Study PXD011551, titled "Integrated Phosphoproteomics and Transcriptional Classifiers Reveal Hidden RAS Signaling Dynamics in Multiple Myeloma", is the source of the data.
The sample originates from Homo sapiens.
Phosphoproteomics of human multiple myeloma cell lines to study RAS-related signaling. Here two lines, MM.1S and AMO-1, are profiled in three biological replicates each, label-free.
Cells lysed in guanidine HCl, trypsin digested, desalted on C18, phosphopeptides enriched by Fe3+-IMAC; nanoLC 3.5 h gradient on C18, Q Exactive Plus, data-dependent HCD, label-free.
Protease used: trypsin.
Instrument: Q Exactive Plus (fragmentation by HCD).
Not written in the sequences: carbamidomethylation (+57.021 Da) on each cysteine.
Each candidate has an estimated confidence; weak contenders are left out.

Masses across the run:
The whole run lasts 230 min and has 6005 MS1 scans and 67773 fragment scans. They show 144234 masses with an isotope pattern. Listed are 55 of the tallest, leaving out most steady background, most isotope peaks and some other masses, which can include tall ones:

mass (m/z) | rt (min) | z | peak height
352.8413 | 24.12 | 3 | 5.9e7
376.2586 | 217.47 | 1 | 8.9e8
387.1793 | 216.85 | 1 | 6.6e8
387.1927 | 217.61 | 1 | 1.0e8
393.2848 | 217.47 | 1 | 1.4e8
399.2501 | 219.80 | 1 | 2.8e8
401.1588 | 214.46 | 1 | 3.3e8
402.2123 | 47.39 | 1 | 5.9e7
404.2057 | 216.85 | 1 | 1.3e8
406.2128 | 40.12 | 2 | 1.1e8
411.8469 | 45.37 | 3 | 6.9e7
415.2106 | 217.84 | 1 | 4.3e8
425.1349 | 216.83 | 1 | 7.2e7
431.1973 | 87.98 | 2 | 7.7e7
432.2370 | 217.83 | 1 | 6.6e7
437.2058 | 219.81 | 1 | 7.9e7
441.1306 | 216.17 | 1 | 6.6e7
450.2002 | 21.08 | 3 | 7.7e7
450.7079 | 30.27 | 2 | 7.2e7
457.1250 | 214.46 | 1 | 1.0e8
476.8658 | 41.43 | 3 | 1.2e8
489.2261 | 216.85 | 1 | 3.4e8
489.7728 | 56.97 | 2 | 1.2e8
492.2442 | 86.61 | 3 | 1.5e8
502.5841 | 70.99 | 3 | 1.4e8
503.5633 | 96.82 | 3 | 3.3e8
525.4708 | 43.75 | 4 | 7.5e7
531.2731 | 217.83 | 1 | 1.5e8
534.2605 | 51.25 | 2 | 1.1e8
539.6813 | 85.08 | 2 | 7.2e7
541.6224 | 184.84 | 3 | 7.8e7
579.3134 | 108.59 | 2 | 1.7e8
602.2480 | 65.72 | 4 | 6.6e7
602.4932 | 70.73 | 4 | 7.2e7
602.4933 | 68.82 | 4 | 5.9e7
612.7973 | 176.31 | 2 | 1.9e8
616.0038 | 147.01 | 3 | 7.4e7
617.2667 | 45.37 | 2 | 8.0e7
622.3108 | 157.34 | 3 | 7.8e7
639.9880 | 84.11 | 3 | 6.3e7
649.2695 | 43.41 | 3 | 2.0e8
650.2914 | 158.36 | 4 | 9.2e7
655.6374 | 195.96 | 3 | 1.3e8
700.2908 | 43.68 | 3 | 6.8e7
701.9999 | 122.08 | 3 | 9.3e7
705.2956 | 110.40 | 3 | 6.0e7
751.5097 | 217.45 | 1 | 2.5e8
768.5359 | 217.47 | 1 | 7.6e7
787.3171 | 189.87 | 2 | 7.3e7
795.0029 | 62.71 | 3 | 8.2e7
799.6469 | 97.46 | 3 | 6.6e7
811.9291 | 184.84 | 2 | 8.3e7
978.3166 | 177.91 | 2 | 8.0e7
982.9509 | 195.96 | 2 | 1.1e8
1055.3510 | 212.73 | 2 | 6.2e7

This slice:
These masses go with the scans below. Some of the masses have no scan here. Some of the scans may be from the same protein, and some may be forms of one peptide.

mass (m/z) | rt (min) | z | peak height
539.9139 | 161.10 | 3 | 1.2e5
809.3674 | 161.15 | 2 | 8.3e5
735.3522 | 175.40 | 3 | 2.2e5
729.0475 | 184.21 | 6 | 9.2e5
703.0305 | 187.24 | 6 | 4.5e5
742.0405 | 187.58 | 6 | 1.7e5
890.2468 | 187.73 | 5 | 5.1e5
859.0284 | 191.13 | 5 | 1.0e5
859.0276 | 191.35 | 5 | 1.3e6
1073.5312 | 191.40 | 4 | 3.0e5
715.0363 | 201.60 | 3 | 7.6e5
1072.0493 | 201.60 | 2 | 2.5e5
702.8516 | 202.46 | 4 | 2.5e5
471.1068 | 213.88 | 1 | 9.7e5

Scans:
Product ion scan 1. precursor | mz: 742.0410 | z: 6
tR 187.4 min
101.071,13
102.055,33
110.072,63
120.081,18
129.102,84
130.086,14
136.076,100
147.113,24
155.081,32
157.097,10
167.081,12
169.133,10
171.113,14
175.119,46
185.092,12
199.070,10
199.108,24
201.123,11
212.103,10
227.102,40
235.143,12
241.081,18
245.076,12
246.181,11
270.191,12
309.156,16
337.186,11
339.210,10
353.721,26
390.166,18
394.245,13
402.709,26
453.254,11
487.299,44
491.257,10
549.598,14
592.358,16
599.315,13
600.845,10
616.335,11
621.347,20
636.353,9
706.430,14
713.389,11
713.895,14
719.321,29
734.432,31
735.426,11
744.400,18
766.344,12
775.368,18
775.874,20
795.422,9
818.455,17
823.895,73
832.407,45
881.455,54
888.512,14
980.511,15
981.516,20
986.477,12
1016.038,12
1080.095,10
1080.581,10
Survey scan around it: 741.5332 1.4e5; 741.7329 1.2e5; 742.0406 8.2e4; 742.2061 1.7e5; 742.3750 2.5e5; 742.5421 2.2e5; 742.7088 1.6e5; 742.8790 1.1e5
Shortlist:
1) RLS(+79.97)NVS(+79.97)LPGPGLSVPRPLQPEYVALPSEESHVHQEPSKR - high
Fragment assignments:
101.071,13 "immonium Q"
102.055,33 "immonium E"
110.072,63 "immonium H"
120.081,18 "unknown"
129.102,84 "unknown"
130.086,14 "unknown"
136.076,100 "immonium Y"
147.113,24 "unknown"
155.081,32 "internal PG"
157.097,10 "internal PS-CO"
167.081,12 "internal PS-H2O"
169.133,10 "unknown"
171.113,14 "internal GL"
175.119,46 "y1"
185.092,12 "internal PS"
199.070,10 "unknown"
199.108,24 "internal PE-CO"
201.123,11 "internal LS"
212.103,10 "internal GPG"
227.102,40 "internal PE"
235.143,12 "y4-H2O^2"
241.081,18 "unknown"
245.076,12 "unknown"
246.181,11 "unknown"
270.191,12 "b2"
309.156,16 "internal PGPG"
337.186,11 "unknown"
339.210,10 "b3-H3PO4"
353.721,26 "unknown"
390.166,18 "internal PEY"
394.245,13 "unknown"
402.709,26 "unknown"
453.254,11 "b4-H3PO4"
487.299,44 "y4"
491.257,10 "unknown"
549.598,14 "y14^3"
592.358,16 "internal PRPLQ"
599.315,13 "y5-NH3"
600.845,10 "unknown"
616.335,11 "y5"
621.347,20 "unknown"
636.353,9 "unknown"
706.430,14 "unknown"
713.389,11 "unknown"
713.895,14 "unknown"
719.321,29 "b6-H3PO4"
734.432,31 "unknown"
735.426,11 "unknown"
744.400,18 "y6"
766.344,12 "unknown"
775.368,18 "y13^2"
775.874,20 "y13^2 M+1"
795.422,9 "unknown"
818.455,17 "unknown"
823.895,73 "y14^2"
832.407,45 "b7-H3PO4"
881.455,54 "y7"
888.512,14 "unknown"
980.511,15 "y8"
981.516,20 "unknown"
986.477,12 "b9-H3PO4"
1016.038,12 "b19-H3PO4^2"
1080.095,10 "unknown"
1080.581,10 "unknown"

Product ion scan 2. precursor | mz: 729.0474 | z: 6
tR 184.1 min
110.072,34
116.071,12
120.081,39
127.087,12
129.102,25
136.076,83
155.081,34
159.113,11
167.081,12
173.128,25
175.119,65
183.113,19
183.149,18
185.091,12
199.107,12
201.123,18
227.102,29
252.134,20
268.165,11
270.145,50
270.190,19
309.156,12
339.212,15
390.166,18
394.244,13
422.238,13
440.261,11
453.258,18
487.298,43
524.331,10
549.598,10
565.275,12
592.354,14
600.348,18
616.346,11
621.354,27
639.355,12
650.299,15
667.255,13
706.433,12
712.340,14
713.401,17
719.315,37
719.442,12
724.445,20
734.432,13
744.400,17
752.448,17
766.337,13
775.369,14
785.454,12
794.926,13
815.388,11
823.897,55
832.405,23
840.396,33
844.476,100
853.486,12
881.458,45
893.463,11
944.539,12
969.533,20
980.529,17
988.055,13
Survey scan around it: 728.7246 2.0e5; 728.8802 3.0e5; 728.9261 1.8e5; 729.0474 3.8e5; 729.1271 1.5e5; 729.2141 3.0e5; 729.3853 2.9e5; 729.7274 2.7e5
Shortlist:
1) RLS(+79.97)NVSLPGPGLSVPRPLQPEYVALPSEESHVHQEPSKR via the M+2 peak - high
Fragment assignments:
110.072,34 "immonium H"
116.071,12 "unknown"
120.081,39 "unknown"
127.087,12 "b2-NH3^2"
129.102,25 "unknown"
136.076,83 "immonium Y"
155.081,34 "internal PG"
159.113,11 "unknown"
167.081,12 "internal PS-H2O"
173.128,25 "internal SL-CO"
175.119,65 "y1"
183.113,19 "internal SL-H2O"
183.149,18 "unknown"
185.091,12 "internal PS"
199.107,12 "internal PE-CO"
201.123,18 "internal SL"
227.102,29 "internal PE"
252.134,20 "internal PGP"
268.165,11 "internal LPG"
270.145,50 "unknown"
270.190,19 "b2"
309.156,12 "internal PGPG"
339.212,15 "b3-H3PO4"
390.166,18 "internal PEY"
394.244,13 "unknown"
422.238,13 "internal PGPGL"
440.261,11 "internal SVPR"
453.258,18 "b4-H3PO4"
487.298,43 "y4"
524.331,10 "unknown"
549.598,10 "y14^3"
565.275,12 "unknown"
592.354,14 "internal PRPLQ"
600.348,18 "unknown"
616.346,11 "y5"
621.354,27 "unknown"
639.355,12 "b6-H3PO4"
650.299,15 "b5"
667.255,13 "unknown"
706.433,12 "unknown"
712.340,14 "unknown"
713.401,17 "unknown"
719.315,37 "b6-H2O"
719.442,12 "unknown"
724.445,20 "unknown"
734.432,13 "unknown"
744.400,17 "y6"
752.448,17 "b7-H3PO4"
766.337,13 "unknown"
775.369,14 "y13^2"
785.454,12 "unknown"
794.926,13 "unknown"
815.388,11 "y14-NH3^2"
823.897,55 "y14^2"
832.405,23 "b7-H2O"
840.396,33 "unknown"
844.476,100 "unknown"
853.486,12 "unknown"
881.458,45 "y7"
893.463,11 "unknown"
944.539,12 "unknown"
969.533,20 "unknown"
980.529,17 "y8"
988.055,13 "unknown"

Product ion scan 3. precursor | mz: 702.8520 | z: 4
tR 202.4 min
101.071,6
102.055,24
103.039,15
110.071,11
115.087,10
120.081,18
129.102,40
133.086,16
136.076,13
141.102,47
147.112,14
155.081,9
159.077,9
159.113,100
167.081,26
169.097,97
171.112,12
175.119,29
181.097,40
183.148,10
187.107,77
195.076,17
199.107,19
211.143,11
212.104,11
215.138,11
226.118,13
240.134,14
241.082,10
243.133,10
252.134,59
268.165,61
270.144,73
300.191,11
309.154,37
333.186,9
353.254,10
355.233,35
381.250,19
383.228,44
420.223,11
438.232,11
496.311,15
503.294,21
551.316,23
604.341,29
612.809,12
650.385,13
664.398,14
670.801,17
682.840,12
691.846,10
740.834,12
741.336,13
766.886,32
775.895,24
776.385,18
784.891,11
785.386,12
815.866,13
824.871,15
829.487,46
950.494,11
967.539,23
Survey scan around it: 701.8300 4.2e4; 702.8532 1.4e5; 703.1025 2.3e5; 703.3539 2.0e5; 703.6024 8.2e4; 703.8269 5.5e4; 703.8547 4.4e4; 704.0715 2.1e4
Shortlist:
1) SVLPTAIPAVLPAAS(+79.97)PCSS(+79.97)PKTGLSAR - moderate
2) SVLPTAIPAVLPAAS(+79.97)PCS(+79.97)SPKTGLSAR - very low
Fragment assignments, taking the likeliest candidate:
101.071,6 "unknown"
102.055,24 "unknown"
103.039,15 "unknown"
110.071,11 "unknown"
115.087,10 "unknown"
120.081,18 "unknown"
129.102,40 "unknown"
133.086,16 "unknown"
136.076,13 "unknown"
141.102,47 "unknown"
147.112,14 "unknown"
155.081,9 "unknown"
159.077,9 "unknown"
159.113,100 "a2"
167.081,26 "unknown"
169.097,97 "b2-H2O"
171.112,12 "unknown"
175.119,29 "y1"
181.097,40 "unknown"
183.148,10 "unknown"
187.107,77 "b2"
195.076,17 "unknown"
199.107,19 "unknown"
211.143,11 "unknown"
212.104,11 "unknown"
215.138,11 "unknown"
226.118,13 "unknown"
240.134,14 "internal PAA"
241.082,10 "unknown"
243.133,10 "unknown"
252.134,59 "internal PTA-H2O"
268.165,61 "internal PAV"
270.144,73 "internal PTA"
300.191,11 "b3"
309.154,37 "unknown"
333.186,9 "y3"
353.254,10 "unknown"
355.233,35 "unknown"
381.250,19 "internal IPAV"
383.228,44 "internal LPTA"
420.223,11 "unknown"
438.232,11 "unknown"
496.311,15 "unknown"
503.294,21 "y5"
551.316,23 "b6-H2O"
604.341,29 "y6"
612.809,12 "unknown"
650.385,13 "unknown"
664.398,14 "b7-H2O"
670.801,17 "y12^2"
682.840,12 "unknown"
691.846,10 "unknown"
740.834,12 "y14-H3PO4^2"
741.336,13 "y14-H3PO4^2 M+1"
766.886,32 "unknown"
775.895,24 "unknown"
776.385,18 "unknown"
784.891,11 "unknown"
785.386,12 "unknown"
815.866,13 "unknown"
824.871,15 "y16-H3PO4^2"
829.487,46 "y8"
950.494,11 "unknown"
967.539,23 "unknown"

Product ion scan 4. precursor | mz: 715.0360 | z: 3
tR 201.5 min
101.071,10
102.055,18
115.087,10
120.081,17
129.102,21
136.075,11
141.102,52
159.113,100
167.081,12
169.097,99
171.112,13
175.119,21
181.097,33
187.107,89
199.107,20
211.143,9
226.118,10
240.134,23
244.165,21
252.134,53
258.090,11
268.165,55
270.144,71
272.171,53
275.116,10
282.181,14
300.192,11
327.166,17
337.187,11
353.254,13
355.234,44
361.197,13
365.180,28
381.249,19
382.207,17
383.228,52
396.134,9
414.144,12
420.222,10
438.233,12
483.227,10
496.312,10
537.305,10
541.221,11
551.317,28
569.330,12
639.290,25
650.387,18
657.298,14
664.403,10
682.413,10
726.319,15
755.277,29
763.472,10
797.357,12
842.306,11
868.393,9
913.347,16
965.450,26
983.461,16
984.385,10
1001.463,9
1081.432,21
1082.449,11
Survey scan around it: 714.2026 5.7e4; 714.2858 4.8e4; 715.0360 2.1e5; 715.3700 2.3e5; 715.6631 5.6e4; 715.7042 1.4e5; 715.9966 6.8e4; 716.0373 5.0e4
Shortlist:
1) SVLPTAIPAVLPAASPCSS(+79.97)PK - high
2) SVLPTAIPAVLPAASPCS(+79.97)SPK - very low
Fragment assignments, taking the likeliest candidate:
101.071,10 "unknown"
102.055,18 "unknown"
115.087,10 "unknown"
120.081,17 "unknown"
129.102,21 "y1-H2O"
136.075,11 "unknown"
141.102,52 "unknown"
159.113,100 "a2"
167.081,12 "unknown"
169.097,99 "b2-H2O"
171.112,13 "unknown"
175.119,21 "unknown"
181.097,33 "unknown"
187.107,89 "b2"
199.107,20 "unknown"
211.143,9 "unknown"
226.118,10 "unknown"
240.134,23 "internal PAA"
244.165,21 "y2"
252.134,53 "internal PTA-H2O"
258.090,11 "unknown"
268.165,55 "internal PAV"
270.144,71 "internal PTA"
272.171,53 "unknown"
275.116,10 "unknown"
282.181,14 "b3-H2O"
300.192,11 "b3"
327.166,17 "internal PAAS"
337.187,11 "unknown"
353.254,13 "unknown"
355.234,44 "unknown"
361.197,13 "unknown"
365.180,28 "unknown"
381.249,19 "internal IPAV"
382.207,17 "unknown"
383.228,52 "internal LPTA"
396.134,9 "unknown"
414.144,12 "unknown"
420.222,10 "unknown"
438.233,12 "unknown"
483.227,10 "unknown"
496.312,10 "unknown"
537.305,10 "unknown"
541.221,11 "y10^2"
551.317,28 "b6-H2O"
569.330,12 "b6"
639.290,25 "unknown"
650.387,18 "unknown"
657.298,14 "y6-H3PO4"
664.403,10 "b7-H2O"
682.413,10 "b7"
726.319,15 "unknown"
755.277,29 "y6"
763.472,10 "unknown"
797.357,12 "unknown"
842.306,11 "y7"
868.393,9 "unknown"
913.347,16 "y8"
965.450,26 "unknown"
983.461,16 "y10-H3PO4"
984.385,10 "y9"
1001.463,9 "unknown"
1081.432,21 "y10"
1082.449,11 "unknown"

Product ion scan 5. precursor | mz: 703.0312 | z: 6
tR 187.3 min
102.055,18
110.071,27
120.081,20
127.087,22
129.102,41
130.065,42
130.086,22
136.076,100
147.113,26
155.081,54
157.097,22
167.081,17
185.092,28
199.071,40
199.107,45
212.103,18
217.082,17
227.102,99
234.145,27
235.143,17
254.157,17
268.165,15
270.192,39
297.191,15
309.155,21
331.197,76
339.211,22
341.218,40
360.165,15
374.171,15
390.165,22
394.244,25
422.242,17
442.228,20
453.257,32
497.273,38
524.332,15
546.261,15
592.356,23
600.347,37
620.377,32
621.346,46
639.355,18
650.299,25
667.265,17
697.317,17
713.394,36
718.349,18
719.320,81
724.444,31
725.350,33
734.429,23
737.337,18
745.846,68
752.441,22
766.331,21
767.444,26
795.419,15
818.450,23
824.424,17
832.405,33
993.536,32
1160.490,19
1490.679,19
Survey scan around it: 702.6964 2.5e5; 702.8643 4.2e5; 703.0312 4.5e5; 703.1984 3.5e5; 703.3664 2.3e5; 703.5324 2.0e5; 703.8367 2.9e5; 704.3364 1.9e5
Shortlist:
1) RLS(+79.97)NVSLPGPGLSVPRPLQPEYVALPSEESHVHQEPSK via the M+2 peak - high
Fragment assignments:
102.055,18 "immonium E"
110.071,27 "immonium H"
120.081,20 "unknown"
127.087,22 "b2-NH3^2"
129.102,41 "y1-H2O"
130.065,42 "unknown"
130.086,22 "y1-NH3"
136.076,100 "immonium Y"
147.113,26 "y1"
155.081,54 "internal PG"
157.097,22 "y3-H2O^2"
167.081,17 "internal PS-H2O"
185.092,28 "internal PS"
199.071,40 "internal SE-H2O"
199.107,45 "internal PE-CO"
212.103,18 "internal GPG"
217.082,17 "internal SE"
227.102,99 "internal PE"
234.145,27 "y2"
235.143,17 "unknown"
254.157,17 "unknown"
268.165,15 "internal LPG"
270.192,39 "b2"
297.191,15 "unknown"
309.155,21 "internal PGPG"
331.197,76 "y3"
339.211,22 "b3-H3PO4"
341.218,40 "unknown"
360.165,15 "b6-H2O^2"
374.171,15 "unknown"
390.165,22 "internal PEY"
394.244,25 "unknown"
422.242,17 "internal PGPGL"
442.228,20 "y4-H2O"
453.257,32 "b4-H3PO4"
497.273,38 "unknown"
524.332,15 "unknown"
546.261,15 "unknown"
592.356,23 "internal PRPLQ"
600.347,37 "unknown"
620.377,32 "unknown"
621.346,46 "unknown"
639.355,18 "b6-H3PO4"
650.299,25 "b5"
667.265,17 "internal PSEESH"
697.317,17 "y12^2"
713.394,36 "unknown"
718.349,18 "unknown"
719.320,81 "b6-H2O"
724.444,31 "unknown"
725.350,33 "y6"
734.429,23 "unknown"
737.337,18 "b6"
745.846,68 "y13^2"
752.441,22 "b7-H3PO4"
766.331,21 "unknown"
767.444,26 "unknown"
795.419,15 "unknown"
818.450,23 "unknown"
824.424,17 "y7"
832.405,33 "b7-H2O"
993.536,32 "unknown"
1160.490,19 "unknown"
1490.679,19 "y13"

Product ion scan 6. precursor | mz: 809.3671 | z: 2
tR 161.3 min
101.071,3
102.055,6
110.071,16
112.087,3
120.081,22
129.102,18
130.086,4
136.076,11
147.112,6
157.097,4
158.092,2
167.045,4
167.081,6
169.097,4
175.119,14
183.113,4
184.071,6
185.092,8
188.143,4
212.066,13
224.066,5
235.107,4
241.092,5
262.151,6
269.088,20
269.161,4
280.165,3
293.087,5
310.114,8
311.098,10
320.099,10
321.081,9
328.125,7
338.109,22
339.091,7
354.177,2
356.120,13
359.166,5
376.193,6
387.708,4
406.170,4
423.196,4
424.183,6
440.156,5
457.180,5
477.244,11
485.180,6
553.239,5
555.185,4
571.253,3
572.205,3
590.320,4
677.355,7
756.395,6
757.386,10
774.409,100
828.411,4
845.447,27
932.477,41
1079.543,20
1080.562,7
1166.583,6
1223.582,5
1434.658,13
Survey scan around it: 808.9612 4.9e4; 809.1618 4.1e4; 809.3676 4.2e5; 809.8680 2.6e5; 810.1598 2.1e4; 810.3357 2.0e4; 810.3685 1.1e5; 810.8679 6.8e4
Shortlist:
1) LS(+79.97)NGSFSAPSLTNSR - very high
Fragment assignments:
101.071,3 "unknown"
102.055,6 "unknown"
110.071,16 "unknown"
112.087,3 "immonium R-NH3"
120.081,22 "immonium F"
129.102,18 "unknown"
130.086,4 "unknown"
136.076,11 "unknown"
147.112,6 "unknown"
157.097,4 "internal PS-CO"
158.092,2 "y1-NH3"
167.045,4 "unknown"
167.081,6 "internal PS-H2O"
169.097,4 "internal AP"
175.119,14 "y1"
183.113,4 "b2-H3PO4"
184.071,6 "unknown"
185.092,8 "internal PS"
188.143,4 "unknown"
212.066,13 "unknown"
224.066,5 "unknown"
235.107,4 "internal SF"
241.092,5 "unknown"
262.151,6 "y2"
269.088,20 "unknown"
269.161,4 "unknown"
280.165,3 "unknown"
293.087,5 "unknown"
310.114,8 "unknown"
311.098,10 "unknown"
320.099,10 "unknown"
321.081,9 "unknown"
328.125,7 "unknown"
338.109,22 "unknown"
339.091,7 "unknown"
354.177,2 "b4-H3PO4"
356.120,13 "unknown"
359.166,5 "y3-NH3"
376.193,6 "y3"
387.708,4 "y7^2"
406.170,4 "internal NGSF"
423.196,4 "unknown"
424.183,6 "unknown"
440.156,5 "unknown"
457.180,5 "unknown"
477.244,11 "y4"
485.180,6 "unknown"
553.239,5 "unknown"
555.185,4 "unknown"
571.253,3 "unknown"
572.205,3 "unknown"
590.320,4 "y5"
677.355,7 "y6"
756.395,6 "y7-H2O"
757.386,10 "y7-NH3"
774.409,100 "y7"
828.411,4 "y8-NH3"
845.447,27 "y8"
932.477,41 "y9"
1079.543,20 "y10"
1080.562,7 "unknown"
1166.583,6 "y11"
1223.582,5 "unknown"
1434.658,13 "unknown"

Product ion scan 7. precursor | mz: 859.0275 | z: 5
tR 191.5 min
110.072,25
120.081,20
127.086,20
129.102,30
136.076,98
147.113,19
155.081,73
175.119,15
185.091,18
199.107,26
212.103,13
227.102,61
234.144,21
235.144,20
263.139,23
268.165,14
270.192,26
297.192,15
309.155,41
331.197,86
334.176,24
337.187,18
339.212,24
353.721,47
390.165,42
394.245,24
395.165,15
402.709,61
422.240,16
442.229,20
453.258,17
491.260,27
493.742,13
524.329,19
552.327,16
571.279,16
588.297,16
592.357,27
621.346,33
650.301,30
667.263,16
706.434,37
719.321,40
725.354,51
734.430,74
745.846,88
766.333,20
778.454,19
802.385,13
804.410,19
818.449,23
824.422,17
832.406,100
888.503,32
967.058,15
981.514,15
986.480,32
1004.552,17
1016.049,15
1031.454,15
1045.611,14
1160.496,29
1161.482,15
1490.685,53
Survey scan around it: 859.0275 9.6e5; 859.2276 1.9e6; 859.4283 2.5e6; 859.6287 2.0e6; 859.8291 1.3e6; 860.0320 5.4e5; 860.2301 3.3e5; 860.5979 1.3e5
Against scan 1, the neutral mass is about 156.10 Da lighter. Recurring here: that scan's b2. Moved by the same mass, divided by the ion's charge: that scan's y4 to 331.197 (y3 here), y6 to 588.297 (y5 here), y7 to 725.354 (y6 here), y8 to 824.422 (y7 here), y14^2 to 745.846 (y13^2 here).
Shortlist:
1) RLS(+79.97)NVS(+79.97)LPGPGLSVPRPLQPEYVALPSEESHVHQEPSK - high
Fragment assignments:
110.072,25 "immonium H"
120.081,20 "unknown"
127.086,20 "b2-NH3^2"
129.102,30 "y1-H2O"
136.076,98 "immonium Y"
147.113,19 "y1"
155.081,73 "internal PG"
175.119,15 "unknown"
185.091,18 "internal PS"
199.107,26 "internal PE-CO"
212.103,13 "internal GPG"
227.102,61 "internal PE"
234.144,21 "y2"
235.144,20 "internal YV-CO"
263.139,23 "internal YV"
268.165,14 "internal LPG"
270.192,26 "b2"
297.192,15 "unknown"
309.155,41 "internal PGPG"
331.197,86 "y3"
334.176,24 "internal YVA"
337.187,18 "unknown"
339.212,24 "b3-H3PO4"
353.721,47 "unknown"
390.165,42 "internal PEY"
394.245,24 "unknown"
395.165,15 "internal HQE"
402.709,61 "unknown"
422.240,16 "internal PGPGL"
442.229,20 "y4-H2O"
453.258,17 "b4-H3PO4"
491.260,27 "unknown"
493.742,13 "b9-H3PO4^2"
524.329,19 "unknown"
552.327,16 "b5-H3PO4"
571.279,16 "unknown"
588.297,16 "y5"
592.357,27 "internal PRPLQ"
621.346,33 "unknown"
650.301,30 "b5"
667.263,16 "internal PSEESH"
706.434,37 "unknown"
719.321,40 "b6-H3PO4"
725.354,51 "y6"
734.430,74 "unknown"
745.846,88 "y13^2"
766.333,20 "unknown"
778.454,19 "unknown"
802.385,13 "y14^2"
804.410,19 "unknown"
818.449,23 "unknown"
824.422,17 "y7"
832.406,100 "b7-H3PO4"
888.503,32 "unknown"
967.058,15 "unknown"
981.514,15 "unknown"
986.480,32 "b9-H3PO4"
1004.552,17 "unknown"
1016.049,15 "b19-H3PO4^2"
1031.454,15 "unknown"
1045.611,14 "unknown"
1160.496,29 "unknown"
1161.482,15 "unknown"
1490.685,53 "y13"

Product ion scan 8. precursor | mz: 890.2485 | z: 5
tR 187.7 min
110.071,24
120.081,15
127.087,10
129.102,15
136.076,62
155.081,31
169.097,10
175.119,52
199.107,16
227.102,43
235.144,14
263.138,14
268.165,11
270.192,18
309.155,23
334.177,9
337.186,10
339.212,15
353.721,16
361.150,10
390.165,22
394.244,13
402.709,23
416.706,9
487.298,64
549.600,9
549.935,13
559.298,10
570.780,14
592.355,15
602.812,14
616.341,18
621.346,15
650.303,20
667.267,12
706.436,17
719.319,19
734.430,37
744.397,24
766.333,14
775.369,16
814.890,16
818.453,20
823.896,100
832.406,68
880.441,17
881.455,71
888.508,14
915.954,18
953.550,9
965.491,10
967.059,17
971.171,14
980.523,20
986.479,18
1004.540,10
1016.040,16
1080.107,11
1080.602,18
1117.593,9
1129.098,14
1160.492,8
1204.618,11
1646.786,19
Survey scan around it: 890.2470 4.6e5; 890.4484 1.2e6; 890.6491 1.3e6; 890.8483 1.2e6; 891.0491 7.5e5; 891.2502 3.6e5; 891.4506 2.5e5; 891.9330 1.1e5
The same neutral mass as scan 1, at another charge and at about the same time. Shared peaks include scan 1's y4, y5, y6, y7, y8, y13^2, y14^2 and y14^3.
Shortlist:
1) RLS(+79.97)NVS(+79.97)LPGPGLSVPRPLQPEYVALPSEESHVHQEPSKR - very high
Fragment assignments:
110.071,24 "immonium H"
120.081,15 "unknown"
127.087,10 "b2-NH3^2"
129.102,15 "unknown"
136.076,62 "immonium Y"
155.081,31 "internal PG"
169.097,10 "unknown"
175.119,52 "y1"
199.107,16 "internal PE-CO"
227.102,43 "internal PE"
235.144,14 "internal YV-CO"
263.138,14 "internal YV"
268.165,11 "internal LPG"
270.192,18 "b2"
309.155,23 "internal PGPG"
334.177,9 "internal YVA"
337.186,10 "unknown"
339.212,15 "b3-H3PO4"
353.721,16 "unknown"
361.150,10 "unknown"
390.165,22 "internal PEY"
394.244,13 "unknown"
402.709,23 "unknown"
416.706,9 "b7-H3PO4^2"
487.298,64 "y4"
549.600,9 "y14^3"
549.935,13 "y14^3 M+1"
559.298,10 "y9^2"
570.780,14 "b11-H3PO4^2"
592.355,15 "internal PRPLQ"
602.812,14 "y10^2"
616.341,18 "y5"
621.346,15 "unknown"
650.303,20 "b5"
667.267,12 "internal PSEESH"
706.436,17 "unknown"
719.319,19 "b6-H3PO4"
734.430,37 "unknown"
744.397,24 "y6"
766.333,14 "unknown"
775.369,16 "y13^2"
814.890,16 "y14-H2O^2"
818.453,20 "unknown"
823.896,100 "y14^2"
832.406,68 "b7-H3PO4"
880.441,17 "y15^2"
881.455,71 "y7"
888.508,14 "unknown"
915.954,18 "y16^2"
953.550,9 "unknown"
965.491,10 "y17^2"
967.059,17 "unknown"
971.171,14 "unknown"
980.523,20 "y8"
986.479,18 "b9-H3PO4"
1004.540,10 "unknown"
1016.040,16 "b19-H3PO4^2"
1080.107,11 "unknown"
1080.602,18 "unknown"
1117.593,9 "y9"
1129.098,14 "b21-H3PO4^2"
1160.492,8 "unknown"
1204.618,11 "y10"
1646.786,19 "y14"

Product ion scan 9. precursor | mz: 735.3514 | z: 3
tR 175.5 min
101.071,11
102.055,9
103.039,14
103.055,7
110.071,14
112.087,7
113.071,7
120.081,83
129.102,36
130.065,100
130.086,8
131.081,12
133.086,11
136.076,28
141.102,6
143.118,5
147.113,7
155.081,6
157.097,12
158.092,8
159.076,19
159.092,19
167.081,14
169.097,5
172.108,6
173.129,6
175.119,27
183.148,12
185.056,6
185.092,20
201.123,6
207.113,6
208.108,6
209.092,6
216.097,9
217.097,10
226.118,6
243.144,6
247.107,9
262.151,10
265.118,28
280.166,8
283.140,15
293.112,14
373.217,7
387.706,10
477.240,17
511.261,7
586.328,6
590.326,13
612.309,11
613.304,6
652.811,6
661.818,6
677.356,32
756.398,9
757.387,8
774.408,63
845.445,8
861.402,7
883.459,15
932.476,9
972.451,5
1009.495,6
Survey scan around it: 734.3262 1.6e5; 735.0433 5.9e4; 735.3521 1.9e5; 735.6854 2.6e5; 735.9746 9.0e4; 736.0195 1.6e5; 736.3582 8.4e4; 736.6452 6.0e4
Against scan 6, this peptide measures about 586.31 Da heavier. The peaks in common include scan 6's y2, y4, y5, y6, y7, y7^2, y8 and y9.
Shortlist:
1) TGLSARLS(+79.97)N(+0.98)GSFSAPSLTNSR - high
Fragment assignments:
101.071,11 "unknown"
102.055,9 "unknown"
103.039,14 "unknown"
103.055,7 "unknown"
110.071,14 "unknown"
112.087,7 "immonium R-NH3"
113.071,7 "unknown"
120.081,83 "immonium F"
129.102,36 "unknown"
130.065,100 "unknown"
130.086,8 "unknown"
131.081,12 "a2"
133.086,11 "unknown"
136.076,28 "unknown"
141.102,6 "unknown"
143.118,5 "unknown"
147.113,7 "unknown"
155.081,6 "unknown"
157.097,12 "unknown"
158.092,8 "y1-NH3"
159.076,19 "b2"
159.092,19 "unknown"
167.081,14 "unknown"
169.097,5 "unknown"
172.108,6 "unknown"
173.129,6 "unknown"
175.119,27 "y1"
183.148,12 "unknown"
185.056,6 "unknown"
185.092,20 "unknown"
201.123,6 "unknown"
207.113,6 "unknown"
208.108,6 "unknown"
209.092,6 "unknown"
216.097,9 "unknown"
217.097,10 "unknown"
226.118,6 "unknown"
243.144,6 "unknown"
247.107,9 "unknown"
262.151,10 "y2"
265.118,28 "unknown"
280.166,8 "unknown"
283.140,15 "unknown"
293.112,14 "unknown"
373.217,7 "unknown"
387.706,10 "y7^2"
477.240,17 "y4"
511.261,7 "unknown"
586.328,6 "b6"
590.326,13 "y5"
612.309,11 "y12^2"
613.304,6 "unknown"
652.811,6 "unknown"
661.818,6 "unknown"
677.356,32 "y6"
756.398,9 "y7-H2O"
757.387,8 "y7-NH3"
774.408,63 "y7"
845.445,8 "y8"
861.402,7 "unknown"
883.459,15 "b9-H3PO4"
932.476,9 "y9"
972.451,5 "unknown"
1009.495,6 "unknown"

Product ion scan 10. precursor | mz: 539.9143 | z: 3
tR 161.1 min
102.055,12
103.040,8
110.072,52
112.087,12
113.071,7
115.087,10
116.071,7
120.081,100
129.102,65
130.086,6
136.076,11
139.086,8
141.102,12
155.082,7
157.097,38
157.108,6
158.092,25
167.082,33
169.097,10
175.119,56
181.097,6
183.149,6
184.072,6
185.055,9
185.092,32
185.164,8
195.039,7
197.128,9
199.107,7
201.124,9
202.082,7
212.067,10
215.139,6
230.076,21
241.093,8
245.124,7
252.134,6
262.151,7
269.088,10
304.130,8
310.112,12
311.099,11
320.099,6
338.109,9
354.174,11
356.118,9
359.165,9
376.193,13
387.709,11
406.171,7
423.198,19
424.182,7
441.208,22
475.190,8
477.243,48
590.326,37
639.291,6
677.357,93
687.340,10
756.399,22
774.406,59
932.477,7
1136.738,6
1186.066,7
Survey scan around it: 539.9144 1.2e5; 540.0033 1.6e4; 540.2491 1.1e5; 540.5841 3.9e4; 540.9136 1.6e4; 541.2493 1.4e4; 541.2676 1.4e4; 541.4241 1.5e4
Same neutral mass as scan 6, in a different charge state and at about the same time. A modification may sit on another residue here, which would move the fragments between the two sites. The peaks in common include that scan's y2, y3, y4, y5, y6, y7, y7^2 and y9.
Shortlist:
1) LSNGS(+79.97)FSAPSLTNSR - moderate
2) LS(+79.97)NGSFSAPSLTNSR - very low
3) LSNGSFS(+79.97)APSLTNSR - very low
Fragment assignments, taking the likeliest candidate:
102.055,12 "unknown"
103.040,8 "unknown"
110.072,52 "unknown"
112.087,12 "immonium R-NH3"
113.071,7 "unknown"
115.087,10 "unknown"
116.071,7 "unknown"
120.081,100 "immonium F"
129.102,65 "unknown"
130.086,6 "unknown"
136.076,11 "unknown"
139.086,8 "unknown"
141.102,12 "internal AP-CO"
155.082,7 "unknown"
157.097,38 "internal PS-CO"
157.108,6 "y1-H2O"
158.092,25 "y1-NH3"
167.082,33 "internal PS-H2O"
169.097,10 "internal AP"
175.119,56 "y1"
181.097,6 "unknown"
183.149,6 "unknown"
184.072,6 "internal SN-H2O"
185.055,9 "unknown"
185.092,32 "internal PS"
185.164,8 "unknown"
195.039,7 "unknown"
197.128,9 "internal LT-H2O"
199.107,7 "unknown"
201.124,9 "b2"
202.082,7 "internal SN"
212.067,10 "unknown"
215.139,6 "internal LT"
230.076,21 "unknown"
241.093,8 "unknown"
245.124,7 "y2-NH3"
252.134,6 "unknown"
262.151,7 "y2"
269.088,10 "unknown"
304.130,8 "unknown"
310.112,12 "unknown"
311.099,11 "unknown"
320.099,6 "unknown"
338.109,9 "unknown"
354.174,11 "b4-H2O"
356.118,9 "unknown"
359.165,9 "y3-NH3"
376.193,13 "y3"
387.709,11 "y7^2"
406.171,7 "unknown"
423.198,19 "unknown"
424.182,7 "unknown"
441.208,22 "b5-H3PO4"
475.190,8 "unknown"
477.243,48 "y4"
590.326,37 "y5"
639.291,6 "unknown"
677.357,93 "y6"
687.340,10 "unknown"
756.399,22 "y7-H2O"
774.406,59 "y7"
932.477,7 "y9"
1136.738,6 "unknown"
1186.066,7 "unknown"

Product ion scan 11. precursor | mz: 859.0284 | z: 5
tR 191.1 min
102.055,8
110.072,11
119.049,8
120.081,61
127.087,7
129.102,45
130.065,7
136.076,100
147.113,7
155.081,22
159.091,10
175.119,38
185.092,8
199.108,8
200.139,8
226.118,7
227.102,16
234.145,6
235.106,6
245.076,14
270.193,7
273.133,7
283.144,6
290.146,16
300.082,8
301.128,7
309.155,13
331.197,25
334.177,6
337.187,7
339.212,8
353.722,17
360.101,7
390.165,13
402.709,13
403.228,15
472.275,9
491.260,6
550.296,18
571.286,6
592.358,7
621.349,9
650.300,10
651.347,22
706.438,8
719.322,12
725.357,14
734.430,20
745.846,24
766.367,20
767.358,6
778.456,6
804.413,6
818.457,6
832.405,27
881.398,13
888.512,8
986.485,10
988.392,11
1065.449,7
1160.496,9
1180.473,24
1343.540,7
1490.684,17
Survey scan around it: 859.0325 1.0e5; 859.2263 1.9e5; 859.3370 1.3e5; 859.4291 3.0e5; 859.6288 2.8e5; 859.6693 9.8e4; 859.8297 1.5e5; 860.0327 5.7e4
Same precursor as scan 7 and at about the same time. The peaks in common include scan 7's b2, b5, y1, y2, y3, y6, y13 and y13^2.
Shortlist:
1) RLS(+79.97)NVS(+79.97)LPGPGLSVPRPLQPEYVALPSEESHVHQEPSK - high
Fragment assignments:
102.055,8 "immonium E"
110.072,11 "immonium H"
119.049,8 "unknown"
120.081,61 "unknown"
127.087,7 "b2-NH3^2"
129.102,45 "y1-H2O"
130.065,7 "unknown"
136.076,100 "immonium Y"
147.113,7 "y1"
155.081,22 "unknown"
159.091,10 "unknown"
175.119,38 "unknown"
185.092,8 "unknown"
199.108,8 "unknown"
200.139,8 "unknown"
226.118,7 "unknown"
227.102,16 "unknown"
234.145,6 "y2"
235.106,6 "unknown"
245.076,14 "unknown"
270.193,7 "b2"
273.133,7 "unknown"
283.144,6 "unknown"
290.146,16 "unknown"
300.082,8 "unknown"
301.128,7 "unknown"
309.155,13 "internal PGPG"
331.197,25 "y3"
334.177,6 "internal YVA"
337.187,7 "unknown"
339.212,8 "b3-H3PO4"
353.722,17 "unknown"
360.101,7 "unknown"
390.165,13 "internal PEY"
402.709,13 "unknown"
403.228,15 "unknown"
472.275,9 "unknown"
491.260,6 "unknown"
550.296,18 "unknown"
571.286,6 "unknown"
592.358,7 "internal PRPLQ"
621.349,9 "unknown"
650.300,10 "b5"
651.347,22 "unknown"
706.438,8 "unknown"
719.322,12 "b6-H3PO4"
725.357,14 "y6"
734.430,20 "unknown"
745.846,24 "y13^2"
766.367,20 "unknown"
767.358,6 "unknown"
778.456,6 "unknown"
804.413,6 "unknown"
818.457,6 "unknown"
832.405,27 "b7-H3PO4"
881.398,13 "unknown"
888.512,8 "unknown"
986.485,10 "b9-H3PO4"
988.392,11 "unknown"
1065.449,7 "unknown"
1160.496,9 "unknown"
1180.473,24 "unknown"
1343.540,7 "unknown"
1490.684,17 "y13"

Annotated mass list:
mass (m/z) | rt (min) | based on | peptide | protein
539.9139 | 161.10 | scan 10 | LSNGS(+79.97)FSAPSLTNSR (site uncertain) | PRKD3
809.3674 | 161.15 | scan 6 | LS(+79.97)NGSFSAPSLTNSR | PRKD3
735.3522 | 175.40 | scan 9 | TGLSARLS(+79.97)N(+0.98)GSFSAPSLTNSR | PRKD3
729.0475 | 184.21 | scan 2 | RLS(+79.97)NVSLPGPGLSVPRPLQPEYVALPSEESHVHQEPSKR via the M+2 peak | PRKD3
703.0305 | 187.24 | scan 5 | RLS(+79.97)NVSLPGPGLSVPRPLQPEYVALPSEESHVHQEPSK via the M+2 peak | PRKD3
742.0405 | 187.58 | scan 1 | RLS(+79.97)NVS(+79.97)LPGPGLSVPRPLQPEYVALPSEESHVHQEPSKR | PRKD3
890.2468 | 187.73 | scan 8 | RLS(+79.97)NVS(+79.97)LPGPGLSVPRPLQPEYVALPSEESHVHQEPSKR | PRKD3
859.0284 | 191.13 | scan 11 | RLS(+79.97)NVS(+79.97)LPGPGLSVPRPLQPEYVALPSEESHVHQEPSK | PRKD3
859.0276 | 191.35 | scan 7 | RLS(+79.97)NVS(+79.97)LPGPGLSVPRPLQPEYVALPSEESHVHQEPSK | PRKD3
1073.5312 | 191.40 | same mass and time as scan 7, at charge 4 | RLS(+79.97)NVS(+79.97)LPGPGLSVPRPLQPEYVALPSEESHVHQEPSK | PRKD3
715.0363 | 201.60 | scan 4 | SVLPTAIPAVLPAASPCSS(+79.97)PK (site uncertain) | PRKD3
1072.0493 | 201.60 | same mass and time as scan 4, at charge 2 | SVLPTAIPAVLPAASPCSS(+79.97)PK (site uncertain) | PRKD3
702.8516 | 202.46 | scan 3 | SVLPTAIPAVLPAAS(+79.97)PCSS(+79.97)PKTGLSAR (site uncertain) | PRKD3
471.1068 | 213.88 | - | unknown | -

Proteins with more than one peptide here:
- Scans 1, 2, 3, 4, 5, 6, 7, 8, 9, 10 and 11: 6 peptides of Serine/threonine-protein kinase D3 (PRKD3, O94806). These scans cover residues 13-54 and 211-249 of its 890 residues.